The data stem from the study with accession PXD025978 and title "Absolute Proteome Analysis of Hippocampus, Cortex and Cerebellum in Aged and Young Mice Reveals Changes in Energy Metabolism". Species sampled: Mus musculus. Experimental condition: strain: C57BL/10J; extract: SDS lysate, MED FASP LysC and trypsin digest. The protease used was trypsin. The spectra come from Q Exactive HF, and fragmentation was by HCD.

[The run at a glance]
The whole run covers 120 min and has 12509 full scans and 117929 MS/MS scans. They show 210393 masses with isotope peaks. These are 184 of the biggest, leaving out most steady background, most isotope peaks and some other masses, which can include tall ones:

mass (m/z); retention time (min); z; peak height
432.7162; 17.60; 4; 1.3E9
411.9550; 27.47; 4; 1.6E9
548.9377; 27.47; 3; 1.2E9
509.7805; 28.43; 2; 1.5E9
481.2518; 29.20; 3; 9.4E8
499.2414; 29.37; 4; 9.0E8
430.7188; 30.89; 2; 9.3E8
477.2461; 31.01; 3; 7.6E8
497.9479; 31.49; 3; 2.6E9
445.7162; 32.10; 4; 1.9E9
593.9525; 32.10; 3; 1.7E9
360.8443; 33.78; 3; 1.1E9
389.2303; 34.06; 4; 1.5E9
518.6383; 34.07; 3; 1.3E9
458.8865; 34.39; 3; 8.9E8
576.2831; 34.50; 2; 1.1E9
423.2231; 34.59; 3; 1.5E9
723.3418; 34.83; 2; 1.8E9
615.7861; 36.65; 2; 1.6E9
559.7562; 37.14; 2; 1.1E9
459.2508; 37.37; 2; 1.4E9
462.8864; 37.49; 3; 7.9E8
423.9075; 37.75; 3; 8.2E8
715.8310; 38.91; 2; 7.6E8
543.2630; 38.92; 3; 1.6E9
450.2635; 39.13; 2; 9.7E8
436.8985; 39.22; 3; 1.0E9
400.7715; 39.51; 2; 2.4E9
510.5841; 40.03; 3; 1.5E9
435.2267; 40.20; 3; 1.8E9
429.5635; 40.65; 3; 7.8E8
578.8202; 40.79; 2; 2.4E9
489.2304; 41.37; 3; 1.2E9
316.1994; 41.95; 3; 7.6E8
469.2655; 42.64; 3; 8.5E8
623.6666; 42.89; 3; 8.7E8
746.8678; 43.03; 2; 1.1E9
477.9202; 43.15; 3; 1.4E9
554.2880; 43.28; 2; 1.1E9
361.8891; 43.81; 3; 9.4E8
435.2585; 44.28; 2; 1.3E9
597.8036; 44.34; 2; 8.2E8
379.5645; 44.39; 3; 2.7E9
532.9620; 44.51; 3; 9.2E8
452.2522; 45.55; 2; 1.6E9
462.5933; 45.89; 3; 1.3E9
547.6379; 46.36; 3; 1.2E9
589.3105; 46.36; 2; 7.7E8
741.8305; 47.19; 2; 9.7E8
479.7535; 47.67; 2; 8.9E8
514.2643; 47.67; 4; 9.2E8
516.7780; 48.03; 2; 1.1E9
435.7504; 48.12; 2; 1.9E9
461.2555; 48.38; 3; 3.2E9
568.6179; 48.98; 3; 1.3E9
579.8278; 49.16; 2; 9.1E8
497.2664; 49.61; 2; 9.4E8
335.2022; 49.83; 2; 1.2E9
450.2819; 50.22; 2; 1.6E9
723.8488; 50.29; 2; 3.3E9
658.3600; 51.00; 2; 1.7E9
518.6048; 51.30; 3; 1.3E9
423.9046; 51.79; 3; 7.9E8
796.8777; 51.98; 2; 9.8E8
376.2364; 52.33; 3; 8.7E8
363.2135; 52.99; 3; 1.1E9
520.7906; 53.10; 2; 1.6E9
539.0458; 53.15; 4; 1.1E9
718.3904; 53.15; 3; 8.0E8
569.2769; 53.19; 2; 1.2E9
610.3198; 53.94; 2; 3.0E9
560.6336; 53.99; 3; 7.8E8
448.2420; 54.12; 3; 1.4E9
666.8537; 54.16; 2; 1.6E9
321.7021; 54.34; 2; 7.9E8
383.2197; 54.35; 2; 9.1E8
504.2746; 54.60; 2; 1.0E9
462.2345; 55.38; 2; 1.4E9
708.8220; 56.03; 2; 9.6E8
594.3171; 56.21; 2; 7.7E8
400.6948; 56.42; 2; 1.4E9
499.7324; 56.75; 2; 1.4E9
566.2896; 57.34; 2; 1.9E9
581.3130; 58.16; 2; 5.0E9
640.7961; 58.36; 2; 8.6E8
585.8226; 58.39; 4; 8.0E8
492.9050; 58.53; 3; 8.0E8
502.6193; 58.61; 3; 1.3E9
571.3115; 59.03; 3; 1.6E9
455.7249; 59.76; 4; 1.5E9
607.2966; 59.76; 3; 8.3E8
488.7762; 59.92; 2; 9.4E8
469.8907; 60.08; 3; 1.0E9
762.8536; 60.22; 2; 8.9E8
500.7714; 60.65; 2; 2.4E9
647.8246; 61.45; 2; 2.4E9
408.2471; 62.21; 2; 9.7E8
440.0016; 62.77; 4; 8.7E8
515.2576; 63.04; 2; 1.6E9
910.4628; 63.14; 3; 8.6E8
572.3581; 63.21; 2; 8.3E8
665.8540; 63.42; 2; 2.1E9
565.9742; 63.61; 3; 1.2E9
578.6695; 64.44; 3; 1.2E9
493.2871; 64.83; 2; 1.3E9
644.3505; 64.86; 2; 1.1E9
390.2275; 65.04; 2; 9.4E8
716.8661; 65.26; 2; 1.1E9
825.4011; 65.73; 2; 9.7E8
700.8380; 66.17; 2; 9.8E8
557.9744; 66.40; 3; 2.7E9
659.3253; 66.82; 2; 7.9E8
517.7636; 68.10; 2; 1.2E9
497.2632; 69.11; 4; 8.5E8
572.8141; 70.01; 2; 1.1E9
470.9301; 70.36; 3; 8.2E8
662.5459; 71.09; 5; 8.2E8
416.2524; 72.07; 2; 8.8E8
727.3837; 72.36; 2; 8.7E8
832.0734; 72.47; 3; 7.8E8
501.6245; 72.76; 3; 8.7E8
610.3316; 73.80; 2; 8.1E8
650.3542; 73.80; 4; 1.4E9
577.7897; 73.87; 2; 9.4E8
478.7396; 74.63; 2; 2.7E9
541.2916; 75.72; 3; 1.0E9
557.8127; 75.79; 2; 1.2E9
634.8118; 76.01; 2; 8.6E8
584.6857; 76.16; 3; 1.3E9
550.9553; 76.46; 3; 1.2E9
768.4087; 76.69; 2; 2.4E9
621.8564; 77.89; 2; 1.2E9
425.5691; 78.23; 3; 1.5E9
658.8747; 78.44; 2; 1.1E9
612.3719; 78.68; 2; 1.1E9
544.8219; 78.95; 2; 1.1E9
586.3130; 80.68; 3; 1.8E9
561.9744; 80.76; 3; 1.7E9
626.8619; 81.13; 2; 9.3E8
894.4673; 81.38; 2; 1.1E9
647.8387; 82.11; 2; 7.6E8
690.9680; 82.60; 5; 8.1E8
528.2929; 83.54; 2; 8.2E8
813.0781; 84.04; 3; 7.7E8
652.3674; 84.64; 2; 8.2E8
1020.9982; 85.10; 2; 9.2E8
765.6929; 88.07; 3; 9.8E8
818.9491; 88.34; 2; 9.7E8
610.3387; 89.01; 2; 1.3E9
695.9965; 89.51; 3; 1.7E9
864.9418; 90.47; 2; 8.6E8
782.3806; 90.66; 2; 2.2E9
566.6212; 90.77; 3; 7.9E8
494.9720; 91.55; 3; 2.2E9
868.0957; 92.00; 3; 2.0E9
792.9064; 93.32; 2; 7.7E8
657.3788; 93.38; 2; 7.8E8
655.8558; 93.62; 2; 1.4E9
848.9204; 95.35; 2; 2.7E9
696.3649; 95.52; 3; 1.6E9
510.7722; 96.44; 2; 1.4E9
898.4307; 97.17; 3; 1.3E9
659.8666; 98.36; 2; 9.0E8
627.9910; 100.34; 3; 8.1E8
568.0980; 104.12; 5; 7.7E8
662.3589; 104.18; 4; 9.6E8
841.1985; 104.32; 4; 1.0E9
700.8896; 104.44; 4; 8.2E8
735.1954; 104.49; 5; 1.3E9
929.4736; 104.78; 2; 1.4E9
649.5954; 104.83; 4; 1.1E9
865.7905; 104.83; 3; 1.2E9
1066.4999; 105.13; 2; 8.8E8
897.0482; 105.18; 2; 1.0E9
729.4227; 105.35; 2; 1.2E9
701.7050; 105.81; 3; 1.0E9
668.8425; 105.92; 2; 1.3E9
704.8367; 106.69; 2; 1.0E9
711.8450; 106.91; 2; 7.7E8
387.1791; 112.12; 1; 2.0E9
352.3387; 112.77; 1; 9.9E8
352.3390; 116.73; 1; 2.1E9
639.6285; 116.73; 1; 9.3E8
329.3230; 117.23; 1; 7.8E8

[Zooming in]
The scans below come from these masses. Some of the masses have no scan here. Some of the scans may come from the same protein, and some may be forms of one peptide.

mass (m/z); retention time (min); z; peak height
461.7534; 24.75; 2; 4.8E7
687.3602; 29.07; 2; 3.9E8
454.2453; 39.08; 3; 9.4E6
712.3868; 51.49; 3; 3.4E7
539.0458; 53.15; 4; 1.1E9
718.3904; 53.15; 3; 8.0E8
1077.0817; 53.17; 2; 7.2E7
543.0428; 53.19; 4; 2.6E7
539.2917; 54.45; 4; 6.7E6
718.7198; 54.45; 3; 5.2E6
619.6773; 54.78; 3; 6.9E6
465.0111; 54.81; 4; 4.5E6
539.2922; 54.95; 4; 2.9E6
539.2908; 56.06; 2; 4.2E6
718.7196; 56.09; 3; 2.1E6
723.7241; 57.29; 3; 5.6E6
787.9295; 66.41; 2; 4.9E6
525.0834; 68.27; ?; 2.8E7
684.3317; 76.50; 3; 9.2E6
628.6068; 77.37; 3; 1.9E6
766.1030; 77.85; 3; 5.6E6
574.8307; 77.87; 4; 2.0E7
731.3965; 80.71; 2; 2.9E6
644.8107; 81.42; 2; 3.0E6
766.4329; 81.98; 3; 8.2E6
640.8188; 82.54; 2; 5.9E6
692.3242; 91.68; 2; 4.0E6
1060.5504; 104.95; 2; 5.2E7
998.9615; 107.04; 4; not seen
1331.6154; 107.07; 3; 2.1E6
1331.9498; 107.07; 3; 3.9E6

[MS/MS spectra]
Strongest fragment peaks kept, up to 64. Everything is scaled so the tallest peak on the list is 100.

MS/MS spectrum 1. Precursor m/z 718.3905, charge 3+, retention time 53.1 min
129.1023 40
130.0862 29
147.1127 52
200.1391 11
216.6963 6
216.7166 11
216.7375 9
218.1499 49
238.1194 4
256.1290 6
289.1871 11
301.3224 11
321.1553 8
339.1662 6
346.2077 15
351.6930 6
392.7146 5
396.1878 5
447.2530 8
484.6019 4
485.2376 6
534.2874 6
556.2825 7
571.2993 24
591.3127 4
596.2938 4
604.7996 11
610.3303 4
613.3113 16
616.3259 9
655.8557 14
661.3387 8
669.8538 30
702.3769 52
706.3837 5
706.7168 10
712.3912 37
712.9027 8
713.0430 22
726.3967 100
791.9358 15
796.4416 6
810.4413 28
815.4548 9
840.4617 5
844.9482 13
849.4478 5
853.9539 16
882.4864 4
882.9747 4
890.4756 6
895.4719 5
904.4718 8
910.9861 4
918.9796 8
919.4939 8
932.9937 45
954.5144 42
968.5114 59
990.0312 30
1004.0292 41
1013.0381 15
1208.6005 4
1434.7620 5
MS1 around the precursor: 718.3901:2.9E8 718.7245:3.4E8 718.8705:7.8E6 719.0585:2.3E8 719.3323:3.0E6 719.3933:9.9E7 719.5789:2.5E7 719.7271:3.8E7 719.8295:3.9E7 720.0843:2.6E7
Fragment assignments:
y1 +K 147.1127
y2 +A 218.1499
y3 +A 289.1871
y4 +G 346.2077
y5 +T 447.2530
y6 +S 534.2874
y8 +PA 702.3769
y8++ 351.6930
y9 +I 815.4548
y17++ 791.9358
y18++ +D 849.4478
b4 571.2993
b6++ +GR 392.7146
b11++ 613.3113
b12++ +I 669.8538
b13++ +I 726.3967
b15++ +PA 810.4413
b16++ +S 853.9539
b17++ +T 904.4718
b18++ +G 932.9937
b19++ +A 968.5114
b20++ +A 1004.0292
y1-H2O 129.1023
y1-NH3 130.0862
y2-H2O 200.1391
y19-NH3++ 918.9796
b11-NH3 1208.6005
b11-NH3++ 604.7996
b12-NH3++ 661.3387
b13-NH3 1434.7620
b16-H2O++ 844.9482
b17-H2O++ 895.4719
parent-H2O+++ 712.3912
int PAS-H2O 238.1194
int PAS 256.1290
int PASTGA 485.2376
Peptide call: LWRDGRGAAQNIIPASTGAAK - 99%
From: Glyceraldehyde-3-phosphate dehydrogenase (Gapdh, P16858)

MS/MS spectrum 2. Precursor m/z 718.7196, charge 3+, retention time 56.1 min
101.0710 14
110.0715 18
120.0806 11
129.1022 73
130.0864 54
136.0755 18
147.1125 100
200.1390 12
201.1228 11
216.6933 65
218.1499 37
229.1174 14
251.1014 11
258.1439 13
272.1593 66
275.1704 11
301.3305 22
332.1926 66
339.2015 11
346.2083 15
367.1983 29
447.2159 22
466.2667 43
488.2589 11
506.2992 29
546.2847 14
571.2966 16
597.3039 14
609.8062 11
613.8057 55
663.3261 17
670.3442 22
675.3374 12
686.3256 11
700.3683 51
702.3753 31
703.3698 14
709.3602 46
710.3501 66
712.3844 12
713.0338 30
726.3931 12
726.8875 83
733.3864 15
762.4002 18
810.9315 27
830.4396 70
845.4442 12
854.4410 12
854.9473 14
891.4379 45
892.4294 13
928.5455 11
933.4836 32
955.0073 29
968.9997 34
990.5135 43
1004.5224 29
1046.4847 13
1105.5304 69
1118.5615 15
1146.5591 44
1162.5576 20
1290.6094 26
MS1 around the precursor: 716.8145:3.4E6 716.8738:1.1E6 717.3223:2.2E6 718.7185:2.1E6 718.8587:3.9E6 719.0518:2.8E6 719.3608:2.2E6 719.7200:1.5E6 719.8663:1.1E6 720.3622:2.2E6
Against scan 1, this peptide measures about 0.99 Da heavier. Recurring here: that scan's b4, y1, y2, y4 and y8. Shifted by that mass, divided by the ion's charge: that scan's b11++ to 613.8057, b12++ to 670.3442, b13++ to 726.8875, b15++ to 810.9315, b16++ to 854.4410.
Fragment assignments:
y1 +K 147.1125
y2 +A 218.1499
y4 +GA 346.2083
y8 702.3753
y10 +II 928.5455
b4 571.2966
b11++ 613.8057
b12++ +I 670.3442
b13++ +I 726.8875
b15++ +PA 810.9315
b16++ +S 854.4410
b18++ +TG 933.4836
b19++ +A 968.9997
b20++ +A 1004.5224
y1-H2O 129.1022
y1-NH3 130.0864
y2-H2O 200.1390
y2-NH3 201.1228
y3-NH3 272.1593
b16-H2O++ 845.4442
parent-NH3+++ 713.0338
Imm-Q 101.0710
b16++ isotope 854.9473
Peptide call: LWRDGRGAAQN(deam)IIPASTGAAK - 90%; else LWRDGRGAAQ(deam)NIIPASTGAAK - 5%
Localization is not certain.
From: Glyceraldehyde-3-phosphate dehydrogenase (Gapdh, P16858)

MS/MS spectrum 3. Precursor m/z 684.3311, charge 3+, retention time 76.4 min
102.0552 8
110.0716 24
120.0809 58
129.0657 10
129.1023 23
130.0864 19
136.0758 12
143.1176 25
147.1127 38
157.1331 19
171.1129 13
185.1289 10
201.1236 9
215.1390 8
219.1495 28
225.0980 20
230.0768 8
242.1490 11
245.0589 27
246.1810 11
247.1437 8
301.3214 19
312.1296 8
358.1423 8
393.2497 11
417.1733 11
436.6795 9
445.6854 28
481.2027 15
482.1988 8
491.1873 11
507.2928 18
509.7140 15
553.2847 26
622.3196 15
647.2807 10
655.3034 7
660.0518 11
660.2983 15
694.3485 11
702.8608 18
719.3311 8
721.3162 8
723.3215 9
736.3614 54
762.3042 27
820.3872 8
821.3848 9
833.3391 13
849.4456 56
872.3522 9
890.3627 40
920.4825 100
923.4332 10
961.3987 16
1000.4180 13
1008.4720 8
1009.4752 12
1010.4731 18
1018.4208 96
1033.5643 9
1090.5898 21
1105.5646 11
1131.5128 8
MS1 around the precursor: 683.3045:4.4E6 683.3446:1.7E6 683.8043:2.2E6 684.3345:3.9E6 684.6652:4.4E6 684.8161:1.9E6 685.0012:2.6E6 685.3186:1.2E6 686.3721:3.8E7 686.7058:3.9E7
Fragment assignments:
y1 +K 147.1127
y2 +V 246.1810
y3 +F 393.2497
y4 +N 507.2928
y5 +D 622.3196
y6 +N 736.3614
y7 +L 849.4456
y8 +A 920.4825
y9 +I 1033.5643
y10 +G 1090.5898
y14++ 702.8608
b2 +SH 225.0980
b3 +S 312.1296
b6 +STF 647.2807
b7 +D 762.3042
b8 +A 833.3391
b8++ 417.1733
b9 +G 890.3627
b9++ 445.6854
b10 +A 961.3987
b10++ 481.2027
b11 +G 1018.4208
b11++ 509.7140
b12 +I 1131.5128
y1-H2O 129.1023
y1-NH3 130.0864
y6-NH3 719.3311
y14-NH3++ 694.3485
b5-H2O 482.1988
b9-H2O 872.3522
b9-H2O++ 436.6795
b11-H2O 1000.4180
int AG 129.0657
int GI-CO 143.1176
int IA-CO 157.1331
int GI 171.1129
int IA 185.1289
int FV-CO 219.1495
int ND 230.0768
int AGI 242.1490
int FV 247.1437
int NDNF 491.1873
Imm-H 110.0716
Imm-F 120.0809
Peptide call: SHSSTFDAGAGIALNDNFVK - 99%
From: Glyceraldehyde-3-phosphate dehydrogenase (Gapdh, P16858)

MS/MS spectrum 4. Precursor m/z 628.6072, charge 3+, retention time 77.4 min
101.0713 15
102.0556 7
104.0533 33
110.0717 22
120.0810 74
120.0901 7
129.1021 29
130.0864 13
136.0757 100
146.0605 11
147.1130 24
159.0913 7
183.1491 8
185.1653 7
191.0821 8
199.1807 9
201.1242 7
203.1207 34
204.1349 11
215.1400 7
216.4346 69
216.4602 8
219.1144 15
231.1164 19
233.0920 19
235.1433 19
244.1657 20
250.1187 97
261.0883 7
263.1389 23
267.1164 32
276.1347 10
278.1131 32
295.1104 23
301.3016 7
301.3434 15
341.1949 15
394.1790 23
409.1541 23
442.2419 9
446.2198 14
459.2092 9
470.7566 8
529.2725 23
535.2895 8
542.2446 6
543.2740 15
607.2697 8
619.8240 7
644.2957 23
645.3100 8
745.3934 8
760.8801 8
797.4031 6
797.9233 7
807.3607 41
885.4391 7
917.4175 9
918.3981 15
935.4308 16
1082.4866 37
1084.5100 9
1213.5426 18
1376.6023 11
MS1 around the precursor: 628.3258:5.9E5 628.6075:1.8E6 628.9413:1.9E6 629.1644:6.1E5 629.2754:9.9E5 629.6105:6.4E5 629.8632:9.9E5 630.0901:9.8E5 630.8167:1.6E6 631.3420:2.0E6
Fragment assignments:
y1 +K 147.1130
y2 +G 204.1349
y3 +H 341.1949
y4 +T 442.2419
y5 +S 529.2725
y6 +D 644.2957
y7 +Y 807.3607
y8 +Q 935.4308
y9 +F 1082.4866
y10 +M 1213.5426
y10++ 607.2697
y11 +Y 1376.6023
b2 +NY 278.1131
b3 +M 409.1541
y1-H2O 129.1021
y1-NH3 130.0864
y8-H2O 917.4175
y8-NH3 918.3981
y8-H2O++ 459.2092
b2-NH3 261.0883
a2 250.1187
int MV-CO 203.1207
int MV 231.1164
int VY-CO 235.1433
int VY 263.1389
int YM-CO 267.1164
int FQ 276.1347
int YM 295.1104
int YMV 394.1790
Imm-Q 101.0713
Imm-M 104.0533
Imm-H 110.0717
Imm-F 120.0810
Imm-Y 136.0757
Peptide call: NYMVYMFQYDSTHGK - 99%
From: Glyceraldehyde-3-phosphate dehydrogenase (Gapdh, P16858)

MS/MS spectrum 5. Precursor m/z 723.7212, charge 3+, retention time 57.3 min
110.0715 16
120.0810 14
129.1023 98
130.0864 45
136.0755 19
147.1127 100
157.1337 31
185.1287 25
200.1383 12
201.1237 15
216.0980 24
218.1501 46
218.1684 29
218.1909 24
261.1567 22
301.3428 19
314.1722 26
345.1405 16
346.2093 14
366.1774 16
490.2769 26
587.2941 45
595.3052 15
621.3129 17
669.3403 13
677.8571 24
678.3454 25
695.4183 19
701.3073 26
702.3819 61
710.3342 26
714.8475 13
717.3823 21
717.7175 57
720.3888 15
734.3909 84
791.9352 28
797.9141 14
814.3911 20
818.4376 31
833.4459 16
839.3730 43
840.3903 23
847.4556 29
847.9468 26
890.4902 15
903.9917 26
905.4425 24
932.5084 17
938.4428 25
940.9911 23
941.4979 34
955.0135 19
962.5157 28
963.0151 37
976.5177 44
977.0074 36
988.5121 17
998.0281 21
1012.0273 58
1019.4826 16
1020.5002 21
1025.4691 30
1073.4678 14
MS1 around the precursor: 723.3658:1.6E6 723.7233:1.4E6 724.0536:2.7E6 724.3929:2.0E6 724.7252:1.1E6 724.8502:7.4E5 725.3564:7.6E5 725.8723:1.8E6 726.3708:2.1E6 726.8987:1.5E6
Fragment assignments:
y1 +K 147.1127
y2 +A 218.1501
y4 +GA 346.2093
y8 702.3819
y17++ 791.9352
b4 587.2941
b11++ 621.3129
b12++ +I 677.8571
b13++ +I 734.3909
b15++ +PA 818.4376
b18++ +STG 940.9911
b19++ +A 976.5177
b20++ +A 1012.0273
y1-H2O 129.1023
y1-NH3 130.0864
y2-H2O 200.1383
y2-NH3 201.1237
b12-NH3++ 669.3403
parent-H2O+++ 717.7175
b18++ isotope 941.4979
Peptide call: LW(ox)RDGRGAAQNIIPASTGAAK - 40%
From: Glyceraldehyde-3-phosphate dehydrogenase (Gapdh, P16858), if the peptide is right

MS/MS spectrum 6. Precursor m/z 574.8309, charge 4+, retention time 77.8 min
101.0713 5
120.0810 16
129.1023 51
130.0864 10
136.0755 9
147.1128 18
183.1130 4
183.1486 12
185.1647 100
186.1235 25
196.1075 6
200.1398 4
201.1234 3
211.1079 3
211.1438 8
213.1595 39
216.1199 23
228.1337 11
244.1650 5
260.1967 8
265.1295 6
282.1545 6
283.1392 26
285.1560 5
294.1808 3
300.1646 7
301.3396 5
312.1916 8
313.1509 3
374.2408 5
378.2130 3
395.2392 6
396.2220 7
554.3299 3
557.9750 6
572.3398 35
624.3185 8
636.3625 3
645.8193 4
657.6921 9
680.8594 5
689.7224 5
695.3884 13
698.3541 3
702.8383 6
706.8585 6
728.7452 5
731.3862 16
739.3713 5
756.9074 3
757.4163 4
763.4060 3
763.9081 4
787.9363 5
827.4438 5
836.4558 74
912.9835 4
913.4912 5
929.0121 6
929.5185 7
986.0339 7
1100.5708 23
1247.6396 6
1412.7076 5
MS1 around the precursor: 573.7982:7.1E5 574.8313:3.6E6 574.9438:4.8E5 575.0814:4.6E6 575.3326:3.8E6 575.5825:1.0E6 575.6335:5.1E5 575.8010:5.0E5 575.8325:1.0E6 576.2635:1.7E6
Fragment assignments:
y1 +K 147.1128
y2 +I 260.1967
y3 +N 374.2408
y5 +PT 572.3398
y9 1100.5708
y10 +F 1247.6396
y10++ 624.3185
y11++ +I 680.8594
y12++ +T 731.3862
y13++ +I 787.9363
y14++ +P 836.4558
y14+++ 557.9750
y16++ +GK 929.0121
y17++ +N 986.0339
y17+++ 657.6921
y18+++ +I 695.3884
b2 +LV 213.1595
y1-H2O 129.1023
y1-NH3 130.0864
y5-H2O 554.3299
y14-H2O++ 827.4438
a2 185.1647
int PI-CO 183.1486
int GK 186.1235
int IN-CO 200.1398
int PI 211.1438
int IN 228.1337
int ING 285.1560
int PIT-H2O 294.1808
int NGK 300.1646
int PIT 312.1916
int PTN 313.1509
Imm-Q 101.0713
Imm-F 120.0810
y16++ isotope 929.5185
Peptide call: LVINGKPITIFQERDPTNIK - 99%
From: Glyceraldehyde-3-phosphate dehydrogenase (Gapdh, P16858)

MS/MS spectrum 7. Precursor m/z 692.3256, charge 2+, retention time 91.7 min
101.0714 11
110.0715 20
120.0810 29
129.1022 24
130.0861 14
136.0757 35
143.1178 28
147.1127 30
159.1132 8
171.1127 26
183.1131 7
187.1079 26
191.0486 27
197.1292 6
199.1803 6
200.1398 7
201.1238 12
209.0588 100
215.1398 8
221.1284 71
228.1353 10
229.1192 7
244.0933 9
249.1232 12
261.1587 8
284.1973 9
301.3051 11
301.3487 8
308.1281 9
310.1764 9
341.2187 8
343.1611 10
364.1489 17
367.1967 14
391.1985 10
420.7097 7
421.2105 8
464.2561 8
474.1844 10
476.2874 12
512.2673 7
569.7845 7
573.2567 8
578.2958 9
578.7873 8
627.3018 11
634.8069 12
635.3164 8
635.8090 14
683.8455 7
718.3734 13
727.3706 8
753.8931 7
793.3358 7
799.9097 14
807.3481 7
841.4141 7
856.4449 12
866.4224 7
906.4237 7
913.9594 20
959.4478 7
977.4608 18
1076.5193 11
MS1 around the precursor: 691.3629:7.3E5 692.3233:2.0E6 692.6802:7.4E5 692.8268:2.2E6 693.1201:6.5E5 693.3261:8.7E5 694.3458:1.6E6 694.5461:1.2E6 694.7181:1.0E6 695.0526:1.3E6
Fragment assignments:
y2 +SC 209.0588
y3 +V 308.1281
b2 +GI 171.1127
b3 +L 284.1973
b4 +G 341.2187
b9 977.4608
b10 +V 1076.5193
y2-H2O 191.0486
b9-H2O 959.4478
a2 143.1178
int DQV 343.1611
int TEDQ 474.1844
Imm-Q 101.0714
Imm-Y 136.0757
Peptide call: GILGYTEDQVVSC - 99%
From: Glyceraldehyde-3-phosphate dehydrogenase (Gapdh, P16858)

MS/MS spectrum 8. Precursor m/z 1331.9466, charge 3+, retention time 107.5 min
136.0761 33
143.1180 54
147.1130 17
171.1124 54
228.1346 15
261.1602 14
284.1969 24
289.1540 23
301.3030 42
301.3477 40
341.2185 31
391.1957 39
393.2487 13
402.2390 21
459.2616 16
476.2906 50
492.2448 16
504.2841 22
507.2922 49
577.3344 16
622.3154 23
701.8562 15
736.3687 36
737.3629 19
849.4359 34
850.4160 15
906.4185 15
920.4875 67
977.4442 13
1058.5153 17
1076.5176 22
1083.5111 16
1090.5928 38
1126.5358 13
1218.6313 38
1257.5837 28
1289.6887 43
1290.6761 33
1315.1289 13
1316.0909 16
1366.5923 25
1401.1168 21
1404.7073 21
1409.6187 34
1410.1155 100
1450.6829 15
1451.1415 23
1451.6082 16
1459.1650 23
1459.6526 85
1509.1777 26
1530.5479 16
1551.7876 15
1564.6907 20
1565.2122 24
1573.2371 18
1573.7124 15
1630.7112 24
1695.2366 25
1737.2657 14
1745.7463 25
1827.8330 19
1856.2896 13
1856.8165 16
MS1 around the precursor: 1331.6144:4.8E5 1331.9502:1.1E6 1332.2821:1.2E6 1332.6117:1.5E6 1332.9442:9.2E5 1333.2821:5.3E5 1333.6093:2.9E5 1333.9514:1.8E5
Relative to scan 3, the neutral mass is about 1942.85 Da heavier. The peaks in common include that scan's y1, y3, y4, y5, y6, y7, y8 and y10.
Fragment assignments:
y1 +K 147.1130
y3 +FV 393.2487
y4 +N 507.2922
y5 +D 622.3154
y6 +N 736.3687
y7 +L 849.4359
y8 +A 920.4875
y10 +GI 1090.5928
y12 +GA 1218.6313
y13 +A 1289.6887
y14 +D 1404.7073
y15 +F 1551.7876
y22++ 1126.5358
y24++ +FN(deam) 1257.5837
y26++ +CD 1366.5923
y27++ +S 1410.1155
y28++ +V 1459.6526
y29++ +V 1509.1777
y30++ +Q 1573.2371
y31++ +D 1630.7112
y32++ +E 1695.2366
y33++ +T 1745.7463
b2 +GI 171.1124
b3 +L 284.1969
b4 +G 341.2185
b5 +Y 504.2841
b9 977.4442
b10 +V 1076.5176
y27-H2O++ 1401.1168
y28-NH3++ 1451.1415
y33-NH3++ 1737.2657
b10-H2O 1058.5153
b31-NH3++ 1564.6907
a2 143.1180
int QV 228.1346
Imm-Y 136.0761
Peptide call: GILGYTEDQVVSCDFN(deam)SNSHSSTFDAGAGIALNDNFVK - 60%; else GILGYTEDQVVSCDFNSN(deam)SHSSTFDAGAGIALNDNFVK - 35%
Localization is not certain.
From: Glyceraldehyde-3-phosphate dehydrogenase (Gapdh, P16858)

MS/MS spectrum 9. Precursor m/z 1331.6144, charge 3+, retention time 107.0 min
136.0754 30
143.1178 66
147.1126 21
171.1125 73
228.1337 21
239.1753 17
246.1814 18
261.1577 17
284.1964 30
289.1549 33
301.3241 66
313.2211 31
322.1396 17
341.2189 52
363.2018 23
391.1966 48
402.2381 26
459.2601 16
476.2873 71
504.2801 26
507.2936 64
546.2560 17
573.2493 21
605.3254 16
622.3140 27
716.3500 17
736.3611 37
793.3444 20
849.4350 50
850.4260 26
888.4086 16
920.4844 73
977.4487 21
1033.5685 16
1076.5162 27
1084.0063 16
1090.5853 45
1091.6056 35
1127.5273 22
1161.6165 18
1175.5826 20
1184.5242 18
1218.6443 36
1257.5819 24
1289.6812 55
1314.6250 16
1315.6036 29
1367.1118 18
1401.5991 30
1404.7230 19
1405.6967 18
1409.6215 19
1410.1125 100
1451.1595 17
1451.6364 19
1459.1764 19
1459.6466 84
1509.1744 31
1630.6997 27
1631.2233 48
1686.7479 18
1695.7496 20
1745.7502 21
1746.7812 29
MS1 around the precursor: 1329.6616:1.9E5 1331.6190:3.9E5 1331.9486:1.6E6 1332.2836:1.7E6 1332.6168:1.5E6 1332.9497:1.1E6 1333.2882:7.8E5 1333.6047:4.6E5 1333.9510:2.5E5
Relative to scan 3, the neutral mass is about 1941.85 Da heavier. The peaks in common include scan 3's y2, y4, y5, y6, y7, y8, y9 and y10.
Fragment assignments:
y1 +K 147.1126
y2 +V 246.1814
y4 +NF 507.2936
y5 +D 622.3140
y6 +N 736.3611
y7 +L 849.4350
y8 +A 920.4844
y9 +I 1033.5685
y10 +G 1090.5853
y11 +A 1161.6165
y12 +G 1218.6443
y13 +A 1289.6812
y14 +D 1404.7230
y27++ 1409.6215
y28++ +V 1459.1764
b2 +GI 171.1125
b3 +L 284.1964
b4 +G 341.2189
b5 +Y 504.2801
b6 +T 605.3254
b9 +EDQ 977.4487
b10 +V 1076.5162
b11 +V 1175.5826
b7-H2O 716.3500
a2 143.1178
a4 313.2211
a5 476.2873
int QV 228.1337
int GYT 322.1396
Imm-Y 136.0754
Peptide call: GILGYTEDQVVSCDFNSNSHSSTFDAGAGIALNDNFVK - 99%
From: Glyceraldehyde-3-phosphate dehydrogenase (Gapdh, P16858)

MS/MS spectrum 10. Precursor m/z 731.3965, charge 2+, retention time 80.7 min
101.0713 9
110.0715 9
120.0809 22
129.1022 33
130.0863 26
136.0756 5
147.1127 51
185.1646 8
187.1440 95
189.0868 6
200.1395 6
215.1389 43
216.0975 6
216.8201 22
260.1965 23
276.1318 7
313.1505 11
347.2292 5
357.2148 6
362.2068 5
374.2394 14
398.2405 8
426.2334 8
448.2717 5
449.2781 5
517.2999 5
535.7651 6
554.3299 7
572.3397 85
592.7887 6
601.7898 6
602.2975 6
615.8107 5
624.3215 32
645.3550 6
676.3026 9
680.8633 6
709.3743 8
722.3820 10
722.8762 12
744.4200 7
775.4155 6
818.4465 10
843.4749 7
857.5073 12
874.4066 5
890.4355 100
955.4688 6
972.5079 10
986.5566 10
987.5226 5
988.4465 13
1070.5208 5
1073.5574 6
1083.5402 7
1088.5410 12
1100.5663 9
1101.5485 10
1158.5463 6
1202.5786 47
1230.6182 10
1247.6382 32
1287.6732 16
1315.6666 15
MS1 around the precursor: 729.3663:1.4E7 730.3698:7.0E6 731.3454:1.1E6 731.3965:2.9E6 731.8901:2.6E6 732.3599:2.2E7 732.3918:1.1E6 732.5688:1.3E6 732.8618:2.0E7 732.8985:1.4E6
Relative to scan 6, the neutral mass is about 834.52 Da lighter. Recurring here: that scan's y1, y2, y3, y5, y9, y10, y10++ and y11++.
Fragment assignments:
y1 +K 147.1127
y2 +I 260.1965
y3 +N 374.2394
y5 +PT 572.3397
y7 +RD 843.4749
y8 +E 972.5079
y9 +Q 1100.5663
y10 +F 1247.6382
y10++ 624.3215
y11++ +I 680.8633
b2 +TI 215.1389
b3 +F 362.2068
b6 +QER 775.4155
b7 +D 890.4355
b9 +PT 1088.5410
b10 +N 1202.5786
b10++ 601.7898
b11 +I 1315.6666
y1-H2O 129.1022
y1-NH3 130.0863
y3-NH3 357.2148
y5-H2O 554.3299
y9-NH3 1083.5402
y10-NH3 1230.6182
y10-NH3++ 615.8107
b9-H2O 1070.5208
b9-H2O++ 535.7651
b10-H2O++ 592.7887
a2 187.1440
a11 1287.6732
parent-H2O++ 722.3820
parent-NH3++ 722.8762
int TN 216.0975
int FQ 276.1318
int PTN 313.1505
int PTNI 426.2334
Imm-Q 101.0713
Imm-F 120.0809
Peptide call: TIFQERDPTNIK - 90%
From: Glyceraldehyde-3-phosphate dehydrogenase (Gapdh, P16858)

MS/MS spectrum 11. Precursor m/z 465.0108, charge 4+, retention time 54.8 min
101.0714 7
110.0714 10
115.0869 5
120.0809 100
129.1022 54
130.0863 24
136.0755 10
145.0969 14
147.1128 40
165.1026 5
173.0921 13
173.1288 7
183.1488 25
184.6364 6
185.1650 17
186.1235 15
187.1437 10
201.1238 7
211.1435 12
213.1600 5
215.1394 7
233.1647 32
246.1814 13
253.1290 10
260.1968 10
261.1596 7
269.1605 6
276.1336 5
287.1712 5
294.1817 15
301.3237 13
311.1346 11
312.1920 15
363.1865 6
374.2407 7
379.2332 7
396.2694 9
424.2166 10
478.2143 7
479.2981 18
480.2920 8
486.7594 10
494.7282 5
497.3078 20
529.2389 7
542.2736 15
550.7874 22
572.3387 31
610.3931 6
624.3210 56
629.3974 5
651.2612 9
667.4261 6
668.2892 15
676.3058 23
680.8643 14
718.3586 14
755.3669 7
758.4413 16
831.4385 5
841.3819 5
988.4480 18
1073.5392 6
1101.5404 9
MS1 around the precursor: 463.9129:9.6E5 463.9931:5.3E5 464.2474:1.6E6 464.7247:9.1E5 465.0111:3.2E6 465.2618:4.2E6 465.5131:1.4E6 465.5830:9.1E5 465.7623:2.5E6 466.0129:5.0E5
Relative to scan 10, the neutral mass is about 395.24 Da heavier. Recurring here: scan 10's y1, y2, y3, y5, y10++ and y11++.
Fragment assignments:
y1 +K 147.1128
y2 +I 260.1968
y3 +N 374.2407
y5 +PT 572.3387
y8++ +ERD 486.7594
y9++ +Q 550.7874
y10++ +F 624.3210
y11++ +I 680.8643
b2 +GK 186.1235
b5 +PIT 497.3078
b6 +I 610.3931
b7++ +F 379.2332
y1-H2O 129.1022
y1-NH3 130.0863
y9-NH3++ 542.2736
b5-H2O 479.2981
int PI-CO 183.1488
int IT-CO 187.1437
int PI 211.1435
int IT 215.1394
int IF-CO 233.1647
int IF 261.1596
int FQ 276.1336
int PIT-H2O 294.1817
int PIT 312.1920
int QERD 529.2389
Imm-Q 101.0714
Imm-F 120.0809
Peptide call: GKPITIFQERDPTNIK - 99%
From: Glyceraldehyde-3-phosphate dehydrogenase (Gapdh, P16858)

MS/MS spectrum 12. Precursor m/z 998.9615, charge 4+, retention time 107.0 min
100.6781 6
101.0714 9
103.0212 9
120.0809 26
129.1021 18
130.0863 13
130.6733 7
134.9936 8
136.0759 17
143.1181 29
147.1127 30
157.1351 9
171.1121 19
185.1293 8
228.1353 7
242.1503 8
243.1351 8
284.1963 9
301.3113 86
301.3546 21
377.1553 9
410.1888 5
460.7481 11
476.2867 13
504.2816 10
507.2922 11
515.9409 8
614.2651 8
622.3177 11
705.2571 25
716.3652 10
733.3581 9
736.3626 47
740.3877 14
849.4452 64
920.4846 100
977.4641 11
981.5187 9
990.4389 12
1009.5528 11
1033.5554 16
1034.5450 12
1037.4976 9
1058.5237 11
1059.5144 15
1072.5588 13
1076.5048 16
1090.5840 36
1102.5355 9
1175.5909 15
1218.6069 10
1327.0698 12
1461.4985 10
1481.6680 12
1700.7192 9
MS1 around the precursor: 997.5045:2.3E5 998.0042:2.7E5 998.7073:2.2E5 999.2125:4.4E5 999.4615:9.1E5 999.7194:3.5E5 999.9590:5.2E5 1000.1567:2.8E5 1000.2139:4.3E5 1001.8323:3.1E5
The same neutral mass as scan 9, in a different charge state and at about the same time. Shared peaks include scan 9's y1, y4, y5, y6, y7, y8, y9 and y10.
Fragment assignments:
y1 +K 147.1127
y4 +NFV 507.2922
y5 +D 622.3177
y6 +N 736.3626
y7 +L 849.4452
y8 +A 920.4846
y8++ 460.7481
y9 +I 1033.5554
y10 +G 1090.5840
b2 +GI 171.1121
b3 +L 284.1963
b5 +GY 504.2816
b9 977.4641
b11 +VV 1175.5909
y1-H2O 129.1021
y1-NH3 130.0863
b7-H2O 716.3652
b10-H2O 1058.5237
a2 143.1181
a5 476.2867
int IA-CO 157.1351
int IA 185.1293
int QV 228.1353
int AGI 242.1503
Imm-Q 101.0714
Imm-F 120.0809
Imm-Y 136.0759
Peptide call: GILGYTEDQVVSCDFNSNSHSSTFDAGAGIALNDNFVK - 90%
From: Glyceraldehyde-3-phosphate dehydrogenase (Gapdh, P16858)

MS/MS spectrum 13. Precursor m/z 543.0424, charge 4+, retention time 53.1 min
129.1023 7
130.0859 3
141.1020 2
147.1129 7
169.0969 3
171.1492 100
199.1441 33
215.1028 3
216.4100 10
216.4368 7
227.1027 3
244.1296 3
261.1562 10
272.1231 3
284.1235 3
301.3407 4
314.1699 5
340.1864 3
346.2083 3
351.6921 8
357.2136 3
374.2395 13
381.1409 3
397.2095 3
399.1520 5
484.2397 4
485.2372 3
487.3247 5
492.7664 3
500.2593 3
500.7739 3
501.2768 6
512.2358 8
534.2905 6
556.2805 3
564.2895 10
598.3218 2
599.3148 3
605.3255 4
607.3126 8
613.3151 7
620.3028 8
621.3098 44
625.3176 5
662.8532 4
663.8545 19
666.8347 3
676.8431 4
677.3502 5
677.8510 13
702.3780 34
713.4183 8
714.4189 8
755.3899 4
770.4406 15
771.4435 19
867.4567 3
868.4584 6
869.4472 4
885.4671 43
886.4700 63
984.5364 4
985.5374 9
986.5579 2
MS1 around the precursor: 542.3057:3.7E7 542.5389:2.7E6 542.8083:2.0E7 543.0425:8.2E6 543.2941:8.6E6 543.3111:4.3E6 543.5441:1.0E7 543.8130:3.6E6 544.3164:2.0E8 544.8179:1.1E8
Fragment assignments:
y1 +K 147.1129
y4 +GAA 346.2083
y6 +ST 534.2905
y7 +A 605.3255
y8 +P 702.3780
y8++ 351.6921
b9++ 500.2593
b10++ +Q 564.2895
b11++ +N 621.3098
b12++ +I 677.8510
y1-H2O 129.1023
y1-NH3 130.0859
int PASTGA 485.2372
Peptide call: LW(ox)RDGRGAAQNIIPASTGAAK - 35%
From: Glyceraldehyde-3-phosphate dehydrogenase (Gapdh, P16858), if the peptide is right

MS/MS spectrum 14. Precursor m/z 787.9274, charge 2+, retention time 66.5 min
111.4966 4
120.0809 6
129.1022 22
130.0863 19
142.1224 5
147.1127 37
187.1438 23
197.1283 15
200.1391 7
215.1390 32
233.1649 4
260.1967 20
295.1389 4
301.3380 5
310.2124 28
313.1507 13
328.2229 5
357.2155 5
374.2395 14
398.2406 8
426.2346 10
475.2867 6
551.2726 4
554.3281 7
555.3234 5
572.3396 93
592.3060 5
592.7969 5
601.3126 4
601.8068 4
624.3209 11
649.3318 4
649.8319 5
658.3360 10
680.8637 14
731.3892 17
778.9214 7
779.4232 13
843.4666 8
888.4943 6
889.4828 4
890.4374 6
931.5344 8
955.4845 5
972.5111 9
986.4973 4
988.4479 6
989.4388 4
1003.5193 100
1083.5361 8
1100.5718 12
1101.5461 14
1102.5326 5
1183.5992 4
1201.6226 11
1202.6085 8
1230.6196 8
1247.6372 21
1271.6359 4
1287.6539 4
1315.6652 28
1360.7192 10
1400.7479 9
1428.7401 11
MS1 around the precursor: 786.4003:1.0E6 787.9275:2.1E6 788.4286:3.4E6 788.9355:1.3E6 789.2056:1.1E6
Against scan 10, this peptide measures about 113.06 Da heavier. The peaks in common include that scan's y2, y3, y5, y7, y8, y10, y10++ and y11++. Shifted by that mass, divided by the ion's charge: scan 10's b6 to 888.4943 (b7 here), b7 to 1003.5193 (b8 here), b9 to 1201.6226 (b10 here), b10 to 1315.6652 (b11 here), b10++ to 658.3360 (b11++ here).
Fragment assignments:
y1 +K 147.1127
y2 +I 260.1967
y3 +N 374.2395
y5 +PT 572.3396
y7 +RD 843.4666
y8 +E 972.5111
y10 +FQ 1247.6372
y10++ 624.3209
y11 +I 1360.7192
y11++ 680.8637
y12++ +T 731.3892
b2 +IT 215.1390
b3 +I 328.2229
b4 +F 475.2867
b7 +QER 888.4943
b8 +D 1003.5193
b9 +P 1100.5718
b10 +T 1201.6226
b10++ 601.3126
b11 +N 1315.6652
b11++ 658.3360
b12 +I 1428.7401
y1-H2O 129.1022
y1-NH3 130.0863
y3-NH3 357.2155
y5-H2O 554.3281
y8-NH3 955.4845
y10-NH3 1230.6196
b2-H2O 197.1283
b3-H2O 310.2124
b8-NH3 986.4973
b9-NH3 1083.5361
b10-H2O 1183.5992
b10-H2O++ 592.3060
b10-NH3++ 592.7969
b11-H2O++ 649.3318
a2 187.1438
a12 1400.7479
parent-H2O++ 778.9214
parent-NH3++ 779.4232
int PTN-H2O 295.1389
int PTN 313.1507
int PTNI 426.2346
Imm-F 120.0809
b11-H2O++ isotope 649.8319
Peptide call: ITIFQERDPTNIK - 99%
From: Glyceraldehyde-3-phosphate dehydrogenase (Gapdh, P16858)

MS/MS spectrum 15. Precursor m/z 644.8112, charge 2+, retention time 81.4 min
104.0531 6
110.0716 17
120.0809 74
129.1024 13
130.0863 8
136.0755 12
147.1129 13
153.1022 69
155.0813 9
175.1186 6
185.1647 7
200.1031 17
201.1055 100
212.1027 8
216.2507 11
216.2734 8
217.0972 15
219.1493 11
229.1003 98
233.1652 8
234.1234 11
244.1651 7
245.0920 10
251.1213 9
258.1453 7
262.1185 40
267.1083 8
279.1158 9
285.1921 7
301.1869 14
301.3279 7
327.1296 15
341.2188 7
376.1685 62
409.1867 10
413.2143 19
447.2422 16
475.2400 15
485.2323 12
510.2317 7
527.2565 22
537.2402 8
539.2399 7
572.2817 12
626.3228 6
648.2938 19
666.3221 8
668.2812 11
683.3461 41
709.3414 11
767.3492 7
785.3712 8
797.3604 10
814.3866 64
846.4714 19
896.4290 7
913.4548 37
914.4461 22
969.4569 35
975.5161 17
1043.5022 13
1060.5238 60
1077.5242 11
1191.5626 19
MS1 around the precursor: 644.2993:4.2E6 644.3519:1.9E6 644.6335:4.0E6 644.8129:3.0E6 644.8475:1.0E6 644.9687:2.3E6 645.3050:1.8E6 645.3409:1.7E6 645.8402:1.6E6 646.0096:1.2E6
Fragment assignments:
y1 +K 147.1129
y3 +HE 413.2143
y4 +N 527.2565
y5 +V 626.3228
y6 +G 683.3461
y7 +M 814.3866
y8 +V 913.4548
y9 +F 1060.5238
y10 +M 1191.5626
b2 +PM 229.1003
b3 +F 376.1685
b4 +V 475.2400
y1-H2O 129.1024
y1-NH3 130.0863
y2-H2O 258.1453
y4-NH3 510.2317
y6-NH3 666.3221
y7-NH3 797.3604
y8-NH3 896.4290
y9-NH3 1043.5022
a2 201.1055
a4 447.2422
int MF-CO 251.1213
int HE 267.1083
int MF 279.1158
Imm-M 104.0531
Imm-H 110.0716
Imm-F 120.0809
Peptide call: PMFVMGVNHEK - 99%
From: Glyceraldehyde-3-phosphate dehydrogenase (Gapdh, P16858)

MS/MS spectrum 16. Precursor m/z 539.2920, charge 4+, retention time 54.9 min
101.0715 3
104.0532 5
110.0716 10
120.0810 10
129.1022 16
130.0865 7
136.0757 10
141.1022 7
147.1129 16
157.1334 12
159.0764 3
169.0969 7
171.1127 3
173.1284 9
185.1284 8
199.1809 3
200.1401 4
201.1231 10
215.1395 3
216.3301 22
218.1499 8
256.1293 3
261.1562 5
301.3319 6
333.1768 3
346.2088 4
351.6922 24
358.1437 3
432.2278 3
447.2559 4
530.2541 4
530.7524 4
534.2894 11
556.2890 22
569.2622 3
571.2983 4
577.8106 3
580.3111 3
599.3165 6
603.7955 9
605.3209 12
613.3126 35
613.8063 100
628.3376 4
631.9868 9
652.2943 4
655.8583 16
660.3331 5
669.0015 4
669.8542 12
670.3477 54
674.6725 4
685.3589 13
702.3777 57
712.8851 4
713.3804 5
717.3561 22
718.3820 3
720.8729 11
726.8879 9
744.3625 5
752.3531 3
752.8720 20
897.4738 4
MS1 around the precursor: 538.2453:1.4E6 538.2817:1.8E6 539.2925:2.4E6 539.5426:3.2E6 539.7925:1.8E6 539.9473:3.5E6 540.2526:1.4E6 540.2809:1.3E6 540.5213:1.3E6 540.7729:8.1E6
Same neutral mass as scan 2, at another charge. Shared peaks include scan 2's b4, b11++, b12++, b13++, y1, y2, y4 and y8.
Fragment assignments:
y1 +K 147.1129
y2 +A 218.1499
y4 +GA 346.2088
y5 +T 447.2559
y6 +S 534.2894
y7 +A 605.3209
y8 +P 702.3777
y8++ 351.6922
b4 571.2983
b10++ 556.2890
b11++ +N(deam) 613.8063
b12++ +I 670.3477
b13++ +I 726.8879
y1-H2O 129.1022
y1-NH3 130.0865
y2-H2O 200.1401
y2-NH3 201.1231
y12-NH3++ 577.8106
b13-NH3++ 718.3820
int PA-CO 141.1022
int AS 159.0764
int PA 169.0969
int PAS 256.1293
Imm-Q 101.0715
Peptide call: LWRDGRGAAQN(deam)IIPASTGAAK - 95%
From: Glyceraldehyde-3-phosphate dehydrogenase (Gapdh, P16858)

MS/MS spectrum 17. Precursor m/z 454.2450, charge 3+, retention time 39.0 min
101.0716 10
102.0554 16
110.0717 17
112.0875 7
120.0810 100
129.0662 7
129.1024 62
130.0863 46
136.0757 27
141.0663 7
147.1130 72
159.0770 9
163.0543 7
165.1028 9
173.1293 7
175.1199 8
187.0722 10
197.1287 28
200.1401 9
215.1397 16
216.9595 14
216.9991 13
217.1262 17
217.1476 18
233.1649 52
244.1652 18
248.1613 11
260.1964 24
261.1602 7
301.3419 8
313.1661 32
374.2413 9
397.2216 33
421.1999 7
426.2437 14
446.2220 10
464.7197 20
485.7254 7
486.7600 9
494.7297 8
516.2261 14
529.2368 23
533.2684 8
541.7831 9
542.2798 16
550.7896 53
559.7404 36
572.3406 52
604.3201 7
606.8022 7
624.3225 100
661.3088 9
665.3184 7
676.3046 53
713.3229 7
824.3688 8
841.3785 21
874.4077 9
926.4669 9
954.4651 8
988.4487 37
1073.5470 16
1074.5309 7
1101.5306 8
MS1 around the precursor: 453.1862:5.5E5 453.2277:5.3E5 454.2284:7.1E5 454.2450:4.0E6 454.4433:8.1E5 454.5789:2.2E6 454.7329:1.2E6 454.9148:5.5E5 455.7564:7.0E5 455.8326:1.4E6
Against scan 10, the neutral mass is about 101.07 Da lighter. Recurring here: scan 10's y1, y2, y3, y5 and y10++. Shifted by that mass: that scan's b10 to 1101.5306 (b9 here).
Fragment assignments:
y1 +K 147.1130
y2 +I 260.1964
y3 +N 374.2413
y5 +PT 572.3406
y8++ +ERD 486.7600
y9++ +Q 550.7896
y10++ +F 624.3225
b2 +IF 261.1602
b9 1101.5306
y1-H2O 129.1024
y1-NH3 130.0863
y9-H2O++ 541.7831
y9-NH3++ 542.2798
a2 233.1649
int QERD 529.2368
Imm-Q 101.0716
Imm-E 102.0554
Imm-R-NH3 112.0875
Imm-F 120.0810
Peptide call: IFQERDPTNIK - 99%
From: Glyceraldehyde-3-phosphate dehydrogenase (Gapdh, P16858)

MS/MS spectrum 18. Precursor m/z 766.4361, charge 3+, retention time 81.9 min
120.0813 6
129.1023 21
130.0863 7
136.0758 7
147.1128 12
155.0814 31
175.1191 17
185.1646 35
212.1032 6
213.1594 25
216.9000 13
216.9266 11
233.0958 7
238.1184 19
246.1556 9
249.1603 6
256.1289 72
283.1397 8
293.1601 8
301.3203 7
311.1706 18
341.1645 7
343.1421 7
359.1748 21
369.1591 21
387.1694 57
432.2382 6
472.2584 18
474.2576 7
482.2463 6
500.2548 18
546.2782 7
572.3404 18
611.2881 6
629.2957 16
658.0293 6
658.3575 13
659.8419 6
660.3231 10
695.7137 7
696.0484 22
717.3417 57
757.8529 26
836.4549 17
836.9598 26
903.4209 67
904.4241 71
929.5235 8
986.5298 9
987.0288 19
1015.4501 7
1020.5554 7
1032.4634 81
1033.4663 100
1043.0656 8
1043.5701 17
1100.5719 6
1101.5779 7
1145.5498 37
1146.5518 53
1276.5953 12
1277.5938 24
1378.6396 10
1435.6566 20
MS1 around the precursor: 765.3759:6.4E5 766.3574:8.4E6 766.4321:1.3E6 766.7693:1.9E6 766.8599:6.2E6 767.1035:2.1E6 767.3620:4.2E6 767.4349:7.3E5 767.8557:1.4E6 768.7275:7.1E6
Fragment assignments:
y1 +K 147.1128
y5 572.3404
y9 1100.5719
y14++ 836.4549
y17++ +N(deam)GK 986.5298
y18++ +I 1043.0656
y18+++ 695.7137
b2 +LV 213.1594
y1-H2O 129.1023
y1-NH3 130.0863
a2 185.1646
Imm-F 120.0813
y14++ isotope 836.9598
y17++ isotope 987.0288
y18++ isotope 1043.5701
y9 isotope 1101.5779
Peptide call: LVIN(deam)GKPITIFQERDPTNIK - 40%
From: Glyceraldehyde-3-phosphate dehydrogenase (Gapdh, P16858), if the peptide is right

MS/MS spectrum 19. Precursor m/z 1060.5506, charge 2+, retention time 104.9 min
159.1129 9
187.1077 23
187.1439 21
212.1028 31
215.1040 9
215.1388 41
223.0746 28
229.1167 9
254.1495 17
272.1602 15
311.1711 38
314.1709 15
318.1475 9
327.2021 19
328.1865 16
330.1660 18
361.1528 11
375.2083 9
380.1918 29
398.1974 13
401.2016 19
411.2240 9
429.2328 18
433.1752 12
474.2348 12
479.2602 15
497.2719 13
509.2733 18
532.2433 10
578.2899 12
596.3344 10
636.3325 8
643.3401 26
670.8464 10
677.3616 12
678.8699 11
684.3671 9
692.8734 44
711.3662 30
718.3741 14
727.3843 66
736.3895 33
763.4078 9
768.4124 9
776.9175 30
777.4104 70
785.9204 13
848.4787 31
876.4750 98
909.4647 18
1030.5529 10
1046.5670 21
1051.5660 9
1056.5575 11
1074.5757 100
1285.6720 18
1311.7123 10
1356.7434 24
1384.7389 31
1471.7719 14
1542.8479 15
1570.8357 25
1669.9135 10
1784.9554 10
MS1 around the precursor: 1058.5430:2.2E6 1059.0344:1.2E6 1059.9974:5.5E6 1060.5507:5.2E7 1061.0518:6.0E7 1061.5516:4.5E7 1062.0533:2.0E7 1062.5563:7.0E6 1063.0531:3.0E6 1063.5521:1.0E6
Fragment assignments:
y2 +TC 223.0746
b2 +LT 215.1388
b3 +G 272.1602
b5 +MA 474.2348
b7 +FR 777.4104
b8 +V 876.4750
b10 +PT 1074.5757
b12 +PN 1285.6720
b12++ 643.3401
b13 +V 1384.7389
b13++ 692.8734
b14 +S 1471.7719
b14++ 736.3895
b15 +V 1570.8357
b15++ 785.9204
b16 +V 1669.9135
y3-H2O 318.1475
y4-H2O 433.1752
y5-H2O 532.2433
b3-H2O 254.1495
b10-H2O 1056.5575
b13-NH3++ 684.3671
b14-H2O++ 727.3843
b15-H2O++ 776.9175
a2 187.1439
a8 848.4787
a13 1356.7434
a15 1542.8479
int VS-CO 159.1129
int VS 187.1077
int PN 212.1028
int VD 215.1040
int DL 229.1167
int PNV 311.1711
int VVD 314.1709
int VDL 328.1865
int DLT 330.1660
int TGMA 361.1528
int SVVD 401.2016
int VDLT 429.2328
int PNVSV 497.2719
int PTPNV 509.2733
Peptide call: LTGMAFRVPTPNVSVVDLTC - 99%
From: Glyceraldehyde-3-phosphate dehydrogenase (Gapdh, P16858) (or a close relative)

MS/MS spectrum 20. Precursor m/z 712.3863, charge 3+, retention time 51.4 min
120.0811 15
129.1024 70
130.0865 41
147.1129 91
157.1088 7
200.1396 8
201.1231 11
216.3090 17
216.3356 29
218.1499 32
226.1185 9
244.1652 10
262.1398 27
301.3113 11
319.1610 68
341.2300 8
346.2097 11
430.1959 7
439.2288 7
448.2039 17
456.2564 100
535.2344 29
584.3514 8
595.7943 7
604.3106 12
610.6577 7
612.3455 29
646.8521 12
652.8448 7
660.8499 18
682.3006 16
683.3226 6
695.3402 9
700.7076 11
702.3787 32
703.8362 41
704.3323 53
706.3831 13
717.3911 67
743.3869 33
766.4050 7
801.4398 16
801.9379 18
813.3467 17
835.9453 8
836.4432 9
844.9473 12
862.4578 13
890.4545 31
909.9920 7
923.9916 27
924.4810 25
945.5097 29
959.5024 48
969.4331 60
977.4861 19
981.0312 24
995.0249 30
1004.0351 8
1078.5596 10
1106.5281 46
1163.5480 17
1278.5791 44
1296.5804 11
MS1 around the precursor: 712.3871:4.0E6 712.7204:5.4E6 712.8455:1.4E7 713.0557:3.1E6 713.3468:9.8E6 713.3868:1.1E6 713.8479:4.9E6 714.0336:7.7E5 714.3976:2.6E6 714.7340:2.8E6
Compared with scan 1, the neutral mass is about 18.01 Da lighter. The peaks in common include that scan's y1, y2, y4 and y8. Moved by the same mass, divided by the ion's charge: scan 1's b11++ to 604.3106, b12++ to 660.8499, b13++ to 717.3911, b15++ to 801.4398, b16++ to 844.9473.
Fragment assignments:
y1 +K 147.1129
y2 +A 218.1499
y4 +GA 346.2097
y8 702.3787
b6 766.4050
b11++ 604.3106
b12++ +I 660.8499
b13++ +I 717.3911
b15++ +PA 801.4398
b16++ +S 844.9473
b18++ +TG 923.9916
b19++ +A 959.5024
b20++ +A 995.0249
y1-H2O 129.1024
y1-NH3 130.0865
y2-H2O 200.1396
y2-NH3 201.1231
y10-NH3++ 456.2564
y13-H2O++ 612.3455
y19-NH3++ 909.9920
b8-NH3++ 439.2288
b11-NH3++ 595.7943
b16-H2O++ 835.9453
b16-NH3++ 836.4432
parent-H2O+++ 706.3831
b15++ isotope 801.9379
Peptide call: LWRD(-h2o)GRGAAQNIIPASTGAAK - 75%
From: Glyceraldehyde-3-phosphate dehydrogenase (Gapdh, P16858), if the peptide is right

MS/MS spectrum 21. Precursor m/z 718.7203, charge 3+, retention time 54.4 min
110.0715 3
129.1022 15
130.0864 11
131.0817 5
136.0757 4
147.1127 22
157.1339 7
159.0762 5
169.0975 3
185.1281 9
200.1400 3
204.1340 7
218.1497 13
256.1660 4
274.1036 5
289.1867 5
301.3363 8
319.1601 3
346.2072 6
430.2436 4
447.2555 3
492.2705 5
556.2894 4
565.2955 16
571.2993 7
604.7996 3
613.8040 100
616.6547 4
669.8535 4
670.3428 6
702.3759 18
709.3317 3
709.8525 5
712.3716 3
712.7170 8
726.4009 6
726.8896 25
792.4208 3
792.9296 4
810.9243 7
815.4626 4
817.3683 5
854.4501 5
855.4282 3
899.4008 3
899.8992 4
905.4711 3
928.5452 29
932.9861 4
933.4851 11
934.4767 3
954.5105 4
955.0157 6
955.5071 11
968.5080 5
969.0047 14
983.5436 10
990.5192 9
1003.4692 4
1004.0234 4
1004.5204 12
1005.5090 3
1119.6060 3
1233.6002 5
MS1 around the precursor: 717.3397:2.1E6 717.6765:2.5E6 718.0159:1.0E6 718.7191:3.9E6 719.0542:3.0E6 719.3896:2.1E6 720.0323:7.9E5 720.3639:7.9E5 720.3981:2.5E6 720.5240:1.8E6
The same neutral mass as scan 16, at another charge. The peaks in common include that scan's b11++, b12++, b13++, y1, y2, y4, y5 and y8.
Fragment assignments:
y1 +K 147.1127
y2 +A 218.1497
y3 +A 289.1867
y4 +G 346.2072
y5 +T 447.2555
y8 +PAS 702.3759
y9 +I 815.4626
y10 +I 928.5452
y17++ 792.4208
b4 571.2993
b10++ 556.2894
b11++ +N(deam) 613.8040
b12++ +I 670.3428
b13++ +I 726.8896
b15++ +PA 810.9243
b16++ +S 854.4501
b18++ +TG 933.4851
b19++ +A 969.0047
b20++ +A 1004.5204
y1-H2O 129.1022
y1-NH3 130.0864
y2-H2O 200.1400
b11-H2O++ 604.7996
parent-H2O+++ 712.7170
int AS-CO 131.0817
int AS 159.0762
int PA 169.0975
y17++ isotope 792.9296
Peptide call: LWRDGRGAAQN(deam)IIPASTGAAK - 99%
From: Glyceraldehyde-3-phosphate dehydrogenase (Gapdh, P16858)

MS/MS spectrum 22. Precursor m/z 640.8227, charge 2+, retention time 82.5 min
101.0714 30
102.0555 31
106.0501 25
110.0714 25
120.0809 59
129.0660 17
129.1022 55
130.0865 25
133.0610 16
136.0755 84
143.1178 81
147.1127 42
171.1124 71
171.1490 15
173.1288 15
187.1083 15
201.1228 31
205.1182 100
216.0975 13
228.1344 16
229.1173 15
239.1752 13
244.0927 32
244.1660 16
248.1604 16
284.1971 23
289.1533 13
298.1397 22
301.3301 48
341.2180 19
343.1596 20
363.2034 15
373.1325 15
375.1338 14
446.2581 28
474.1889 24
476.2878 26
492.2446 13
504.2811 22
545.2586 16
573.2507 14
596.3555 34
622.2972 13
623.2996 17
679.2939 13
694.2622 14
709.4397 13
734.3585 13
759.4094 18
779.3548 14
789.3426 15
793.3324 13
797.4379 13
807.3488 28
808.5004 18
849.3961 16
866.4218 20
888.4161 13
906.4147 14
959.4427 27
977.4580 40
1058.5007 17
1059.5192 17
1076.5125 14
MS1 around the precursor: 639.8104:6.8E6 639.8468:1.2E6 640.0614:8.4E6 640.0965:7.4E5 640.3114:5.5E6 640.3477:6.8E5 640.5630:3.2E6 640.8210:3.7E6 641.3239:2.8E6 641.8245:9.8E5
Relative to scan 7, the neutral mass is about 103.01 Da lighter. Recurring here: scan 7's b2, b3, b4, b9 and b10. Shifted by that mass: scan 7's y2 to 106.0501 (y1 here), y3 to 205.1182 (y2 here).
Fragment assignments:
y1 +S 106.0501
y2 +V 205.1182
b2 +GI 171.1124
b3 +L 284.1971
b4 +G 341.2180
b5 +Y 504.2811
b8 +TED 849.3961
b9 +Q 977.4580
b10 +V 1076.5125
y2-H2O 187.1083
b9-H2O 959.4427
a2 143.1178
a5 476.2878
int DQV 343.1596
int EDQ 373.1325
Imm-Q 101.0714
Imm-E 102.0555
Imm-Y 136.0755
Peptide call: GILGYTEDQVVS - 99%
From: Glyceraldehyde-3-phosphate dehydrogenase (Gapdh, P16858)

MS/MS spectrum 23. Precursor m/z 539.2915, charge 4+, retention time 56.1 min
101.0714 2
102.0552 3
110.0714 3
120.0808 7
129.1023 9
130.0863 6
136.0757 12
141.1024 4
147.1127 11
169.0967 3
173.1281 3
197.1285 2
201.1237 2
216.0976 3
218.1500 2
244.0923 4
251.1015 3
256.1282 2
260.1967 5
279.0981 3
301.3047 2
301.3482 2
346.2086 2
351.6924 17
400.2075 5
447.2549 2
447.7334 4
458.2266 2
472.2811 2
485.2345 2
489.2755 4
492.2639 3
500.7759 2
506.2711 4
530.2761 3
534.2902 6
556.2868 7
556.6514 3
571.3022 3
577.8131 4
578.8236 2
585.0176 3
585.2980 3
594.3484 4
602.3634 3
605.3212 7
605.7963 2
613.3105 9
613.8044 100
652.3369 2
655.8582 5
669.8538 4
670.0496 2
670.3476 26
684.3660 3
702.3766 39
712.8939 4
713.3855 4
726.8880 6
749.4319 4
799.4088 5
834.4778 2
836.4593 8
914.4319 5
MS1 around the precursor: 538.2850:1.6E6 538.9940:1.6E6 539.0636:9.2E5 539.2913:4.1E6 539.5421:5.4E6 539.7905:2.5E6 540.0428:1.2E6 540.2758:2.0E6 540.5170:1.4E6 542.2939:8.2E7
Same neutral mass as scan 2, at another charge and at about the same time. Shared peaks include scan 2's b4, b11++, b12++, b13++, y1, y2, y4 and y8.
Fragment assignments:
y1 +K 147.1127
y2 +A 218.1500
y4 +GA 346.2086
y5 +T 447.2549
y6 +S 534.2902
y7 +A 605.3212
y8 +P 702.3766
y8++ 351.6924
b4 571.3022
b9++ 492.2639
b10++ +Q 556.2868
b11++ +N(deam) 613.8044
b12++ +I 670.3476
b13++ +I 726.8880
y1-H2O 129.1023
y1-NH3 130.0863
y2-NH3 201.1237
y8-H2O 684.3660
b8-H2O++ 447.7334
int PA-CO 141.1024
int PA 169.0967
int QN(deam)-CO 216.0976
int QN(deam) 244.0923
int PAS 256.1282
int PASTGA 485.2345
Imm-Q 101.0714
Peptide call: LWRDGRGAAQN(deam)IIPASTGAAK - 98%
From: Glyceraldehyde-3-phosphate dehydrogenase (Gapdh, P16858)

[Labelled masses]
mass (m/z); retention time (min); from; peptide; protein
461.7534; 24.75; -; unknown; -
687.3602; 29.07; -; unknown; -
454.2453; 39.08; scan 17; IFQERDPTNIK; Gapdh
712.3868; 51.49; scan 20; LWRD(-h2o)GRGAAQNIIPASTGAAK (uncertain); Gapdh, if the peptide is right
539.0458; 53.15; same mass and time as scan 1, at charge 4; LWRDGRGAAQNIIPASTGAAK; Gapdh
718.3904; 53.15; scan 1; LWRDGRGAAQNIIPASTGAAK; Gapdh
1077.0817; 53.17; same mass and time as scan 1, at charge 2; LWRDGRGAAQNIIPASTGAAK; Gapdh
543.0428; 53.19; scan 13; LW(ox)RDGRGAAQNIIPASTGAAK (only a guess); Gapdh, if the peptide is right
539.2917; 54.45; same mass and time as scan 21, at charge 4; LWRDGRGAAQN(deam)IIPASTGAAK; Gapdh
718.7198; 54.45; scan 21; LWRDGRGAAQN(deam)IIPASTGAAK; Gapdh
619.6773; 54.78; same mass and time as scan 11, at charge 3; GKPITIFQERDPTNIK; Gapdh
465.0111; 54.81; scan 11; GKPITIFQERDPTNIK; Gapdh
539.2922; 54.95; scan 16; LWRDGRGAAQN(deam)IIPASTGAAK; Gapdh
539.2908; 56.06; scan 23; LWRDGRGAAQN(deam)IIPASTGAAK; Gapdh
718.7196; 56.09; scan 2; LWRDGRGAAQN(deam)IIPASTGAAK (site uncertain); Gapdh
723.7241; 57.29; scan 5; LW(ox)RDGRGAAQNIIPASTGAAK (only a guess); Gapdh, if the peptide is right
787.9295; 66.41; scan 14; ITIFQERDPTNIK; Gapdh
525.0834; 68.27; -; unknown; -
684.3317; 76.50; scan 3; SHSSTFDAGAGIALNDNFVK; Gapdh
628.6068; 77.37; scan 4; NYMVYMFQYDSTHGK; Gapdh
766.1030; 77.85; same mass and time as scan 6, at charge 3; LVINGKPITIFQERDPTNIK; Gapdh
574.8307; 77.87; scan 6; LVINGKPITIFQERDPTNIK; Gapdh
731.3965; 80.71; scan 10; TIFQERDPTNIK; Gapdh
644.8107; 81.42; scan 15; PMFVMGVNHEK; Gapdh
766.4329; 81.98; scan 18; LVIN(deam)GKPITIFQERDPTNIK (only a guess); Gapdh, if the peptide is right
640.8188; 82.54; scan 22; GILGYTEDQVVS; Gapdh
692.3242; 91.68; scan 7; GILGYTEDQVVSC; Gapdh
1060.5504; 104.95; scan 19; LTGMAFRVPTPNVSVVDLTC; Gapdh (or a close relative)
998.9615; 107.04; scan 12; GILGYTEDQVVSCDFNSNSHSSTFDAGAGIALNDNFVK; Gapdh
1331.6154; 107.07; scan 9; GILGYTEDQVVSCDFNSNSHSSTFDAGAGIALNDNFVK; Gapdh
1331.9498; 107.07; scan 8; GILGYTEDQVVSCDFN(deam)SNSHSSTFDAGAGIALNDNFVK (site uncertain); Gapdh

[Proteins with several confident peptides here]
- Scans 1, 2, 3, 4, 6, 7, 8, 9, 10, 11, 12, 14, 15, 16, 17, 19, 21, 22 and 23: 13 peptides of Glyceraldehyde-3-phosphate dehydrogenase (Gapdh, P16858). These scans cover residues 39-53, 65-84, 127-137, 193-213, 226-245 and 270-307 of its 333 residues. 1 of the peptides could also come from a close relative. Scans 5, 13, 18 and 20 may belong here too.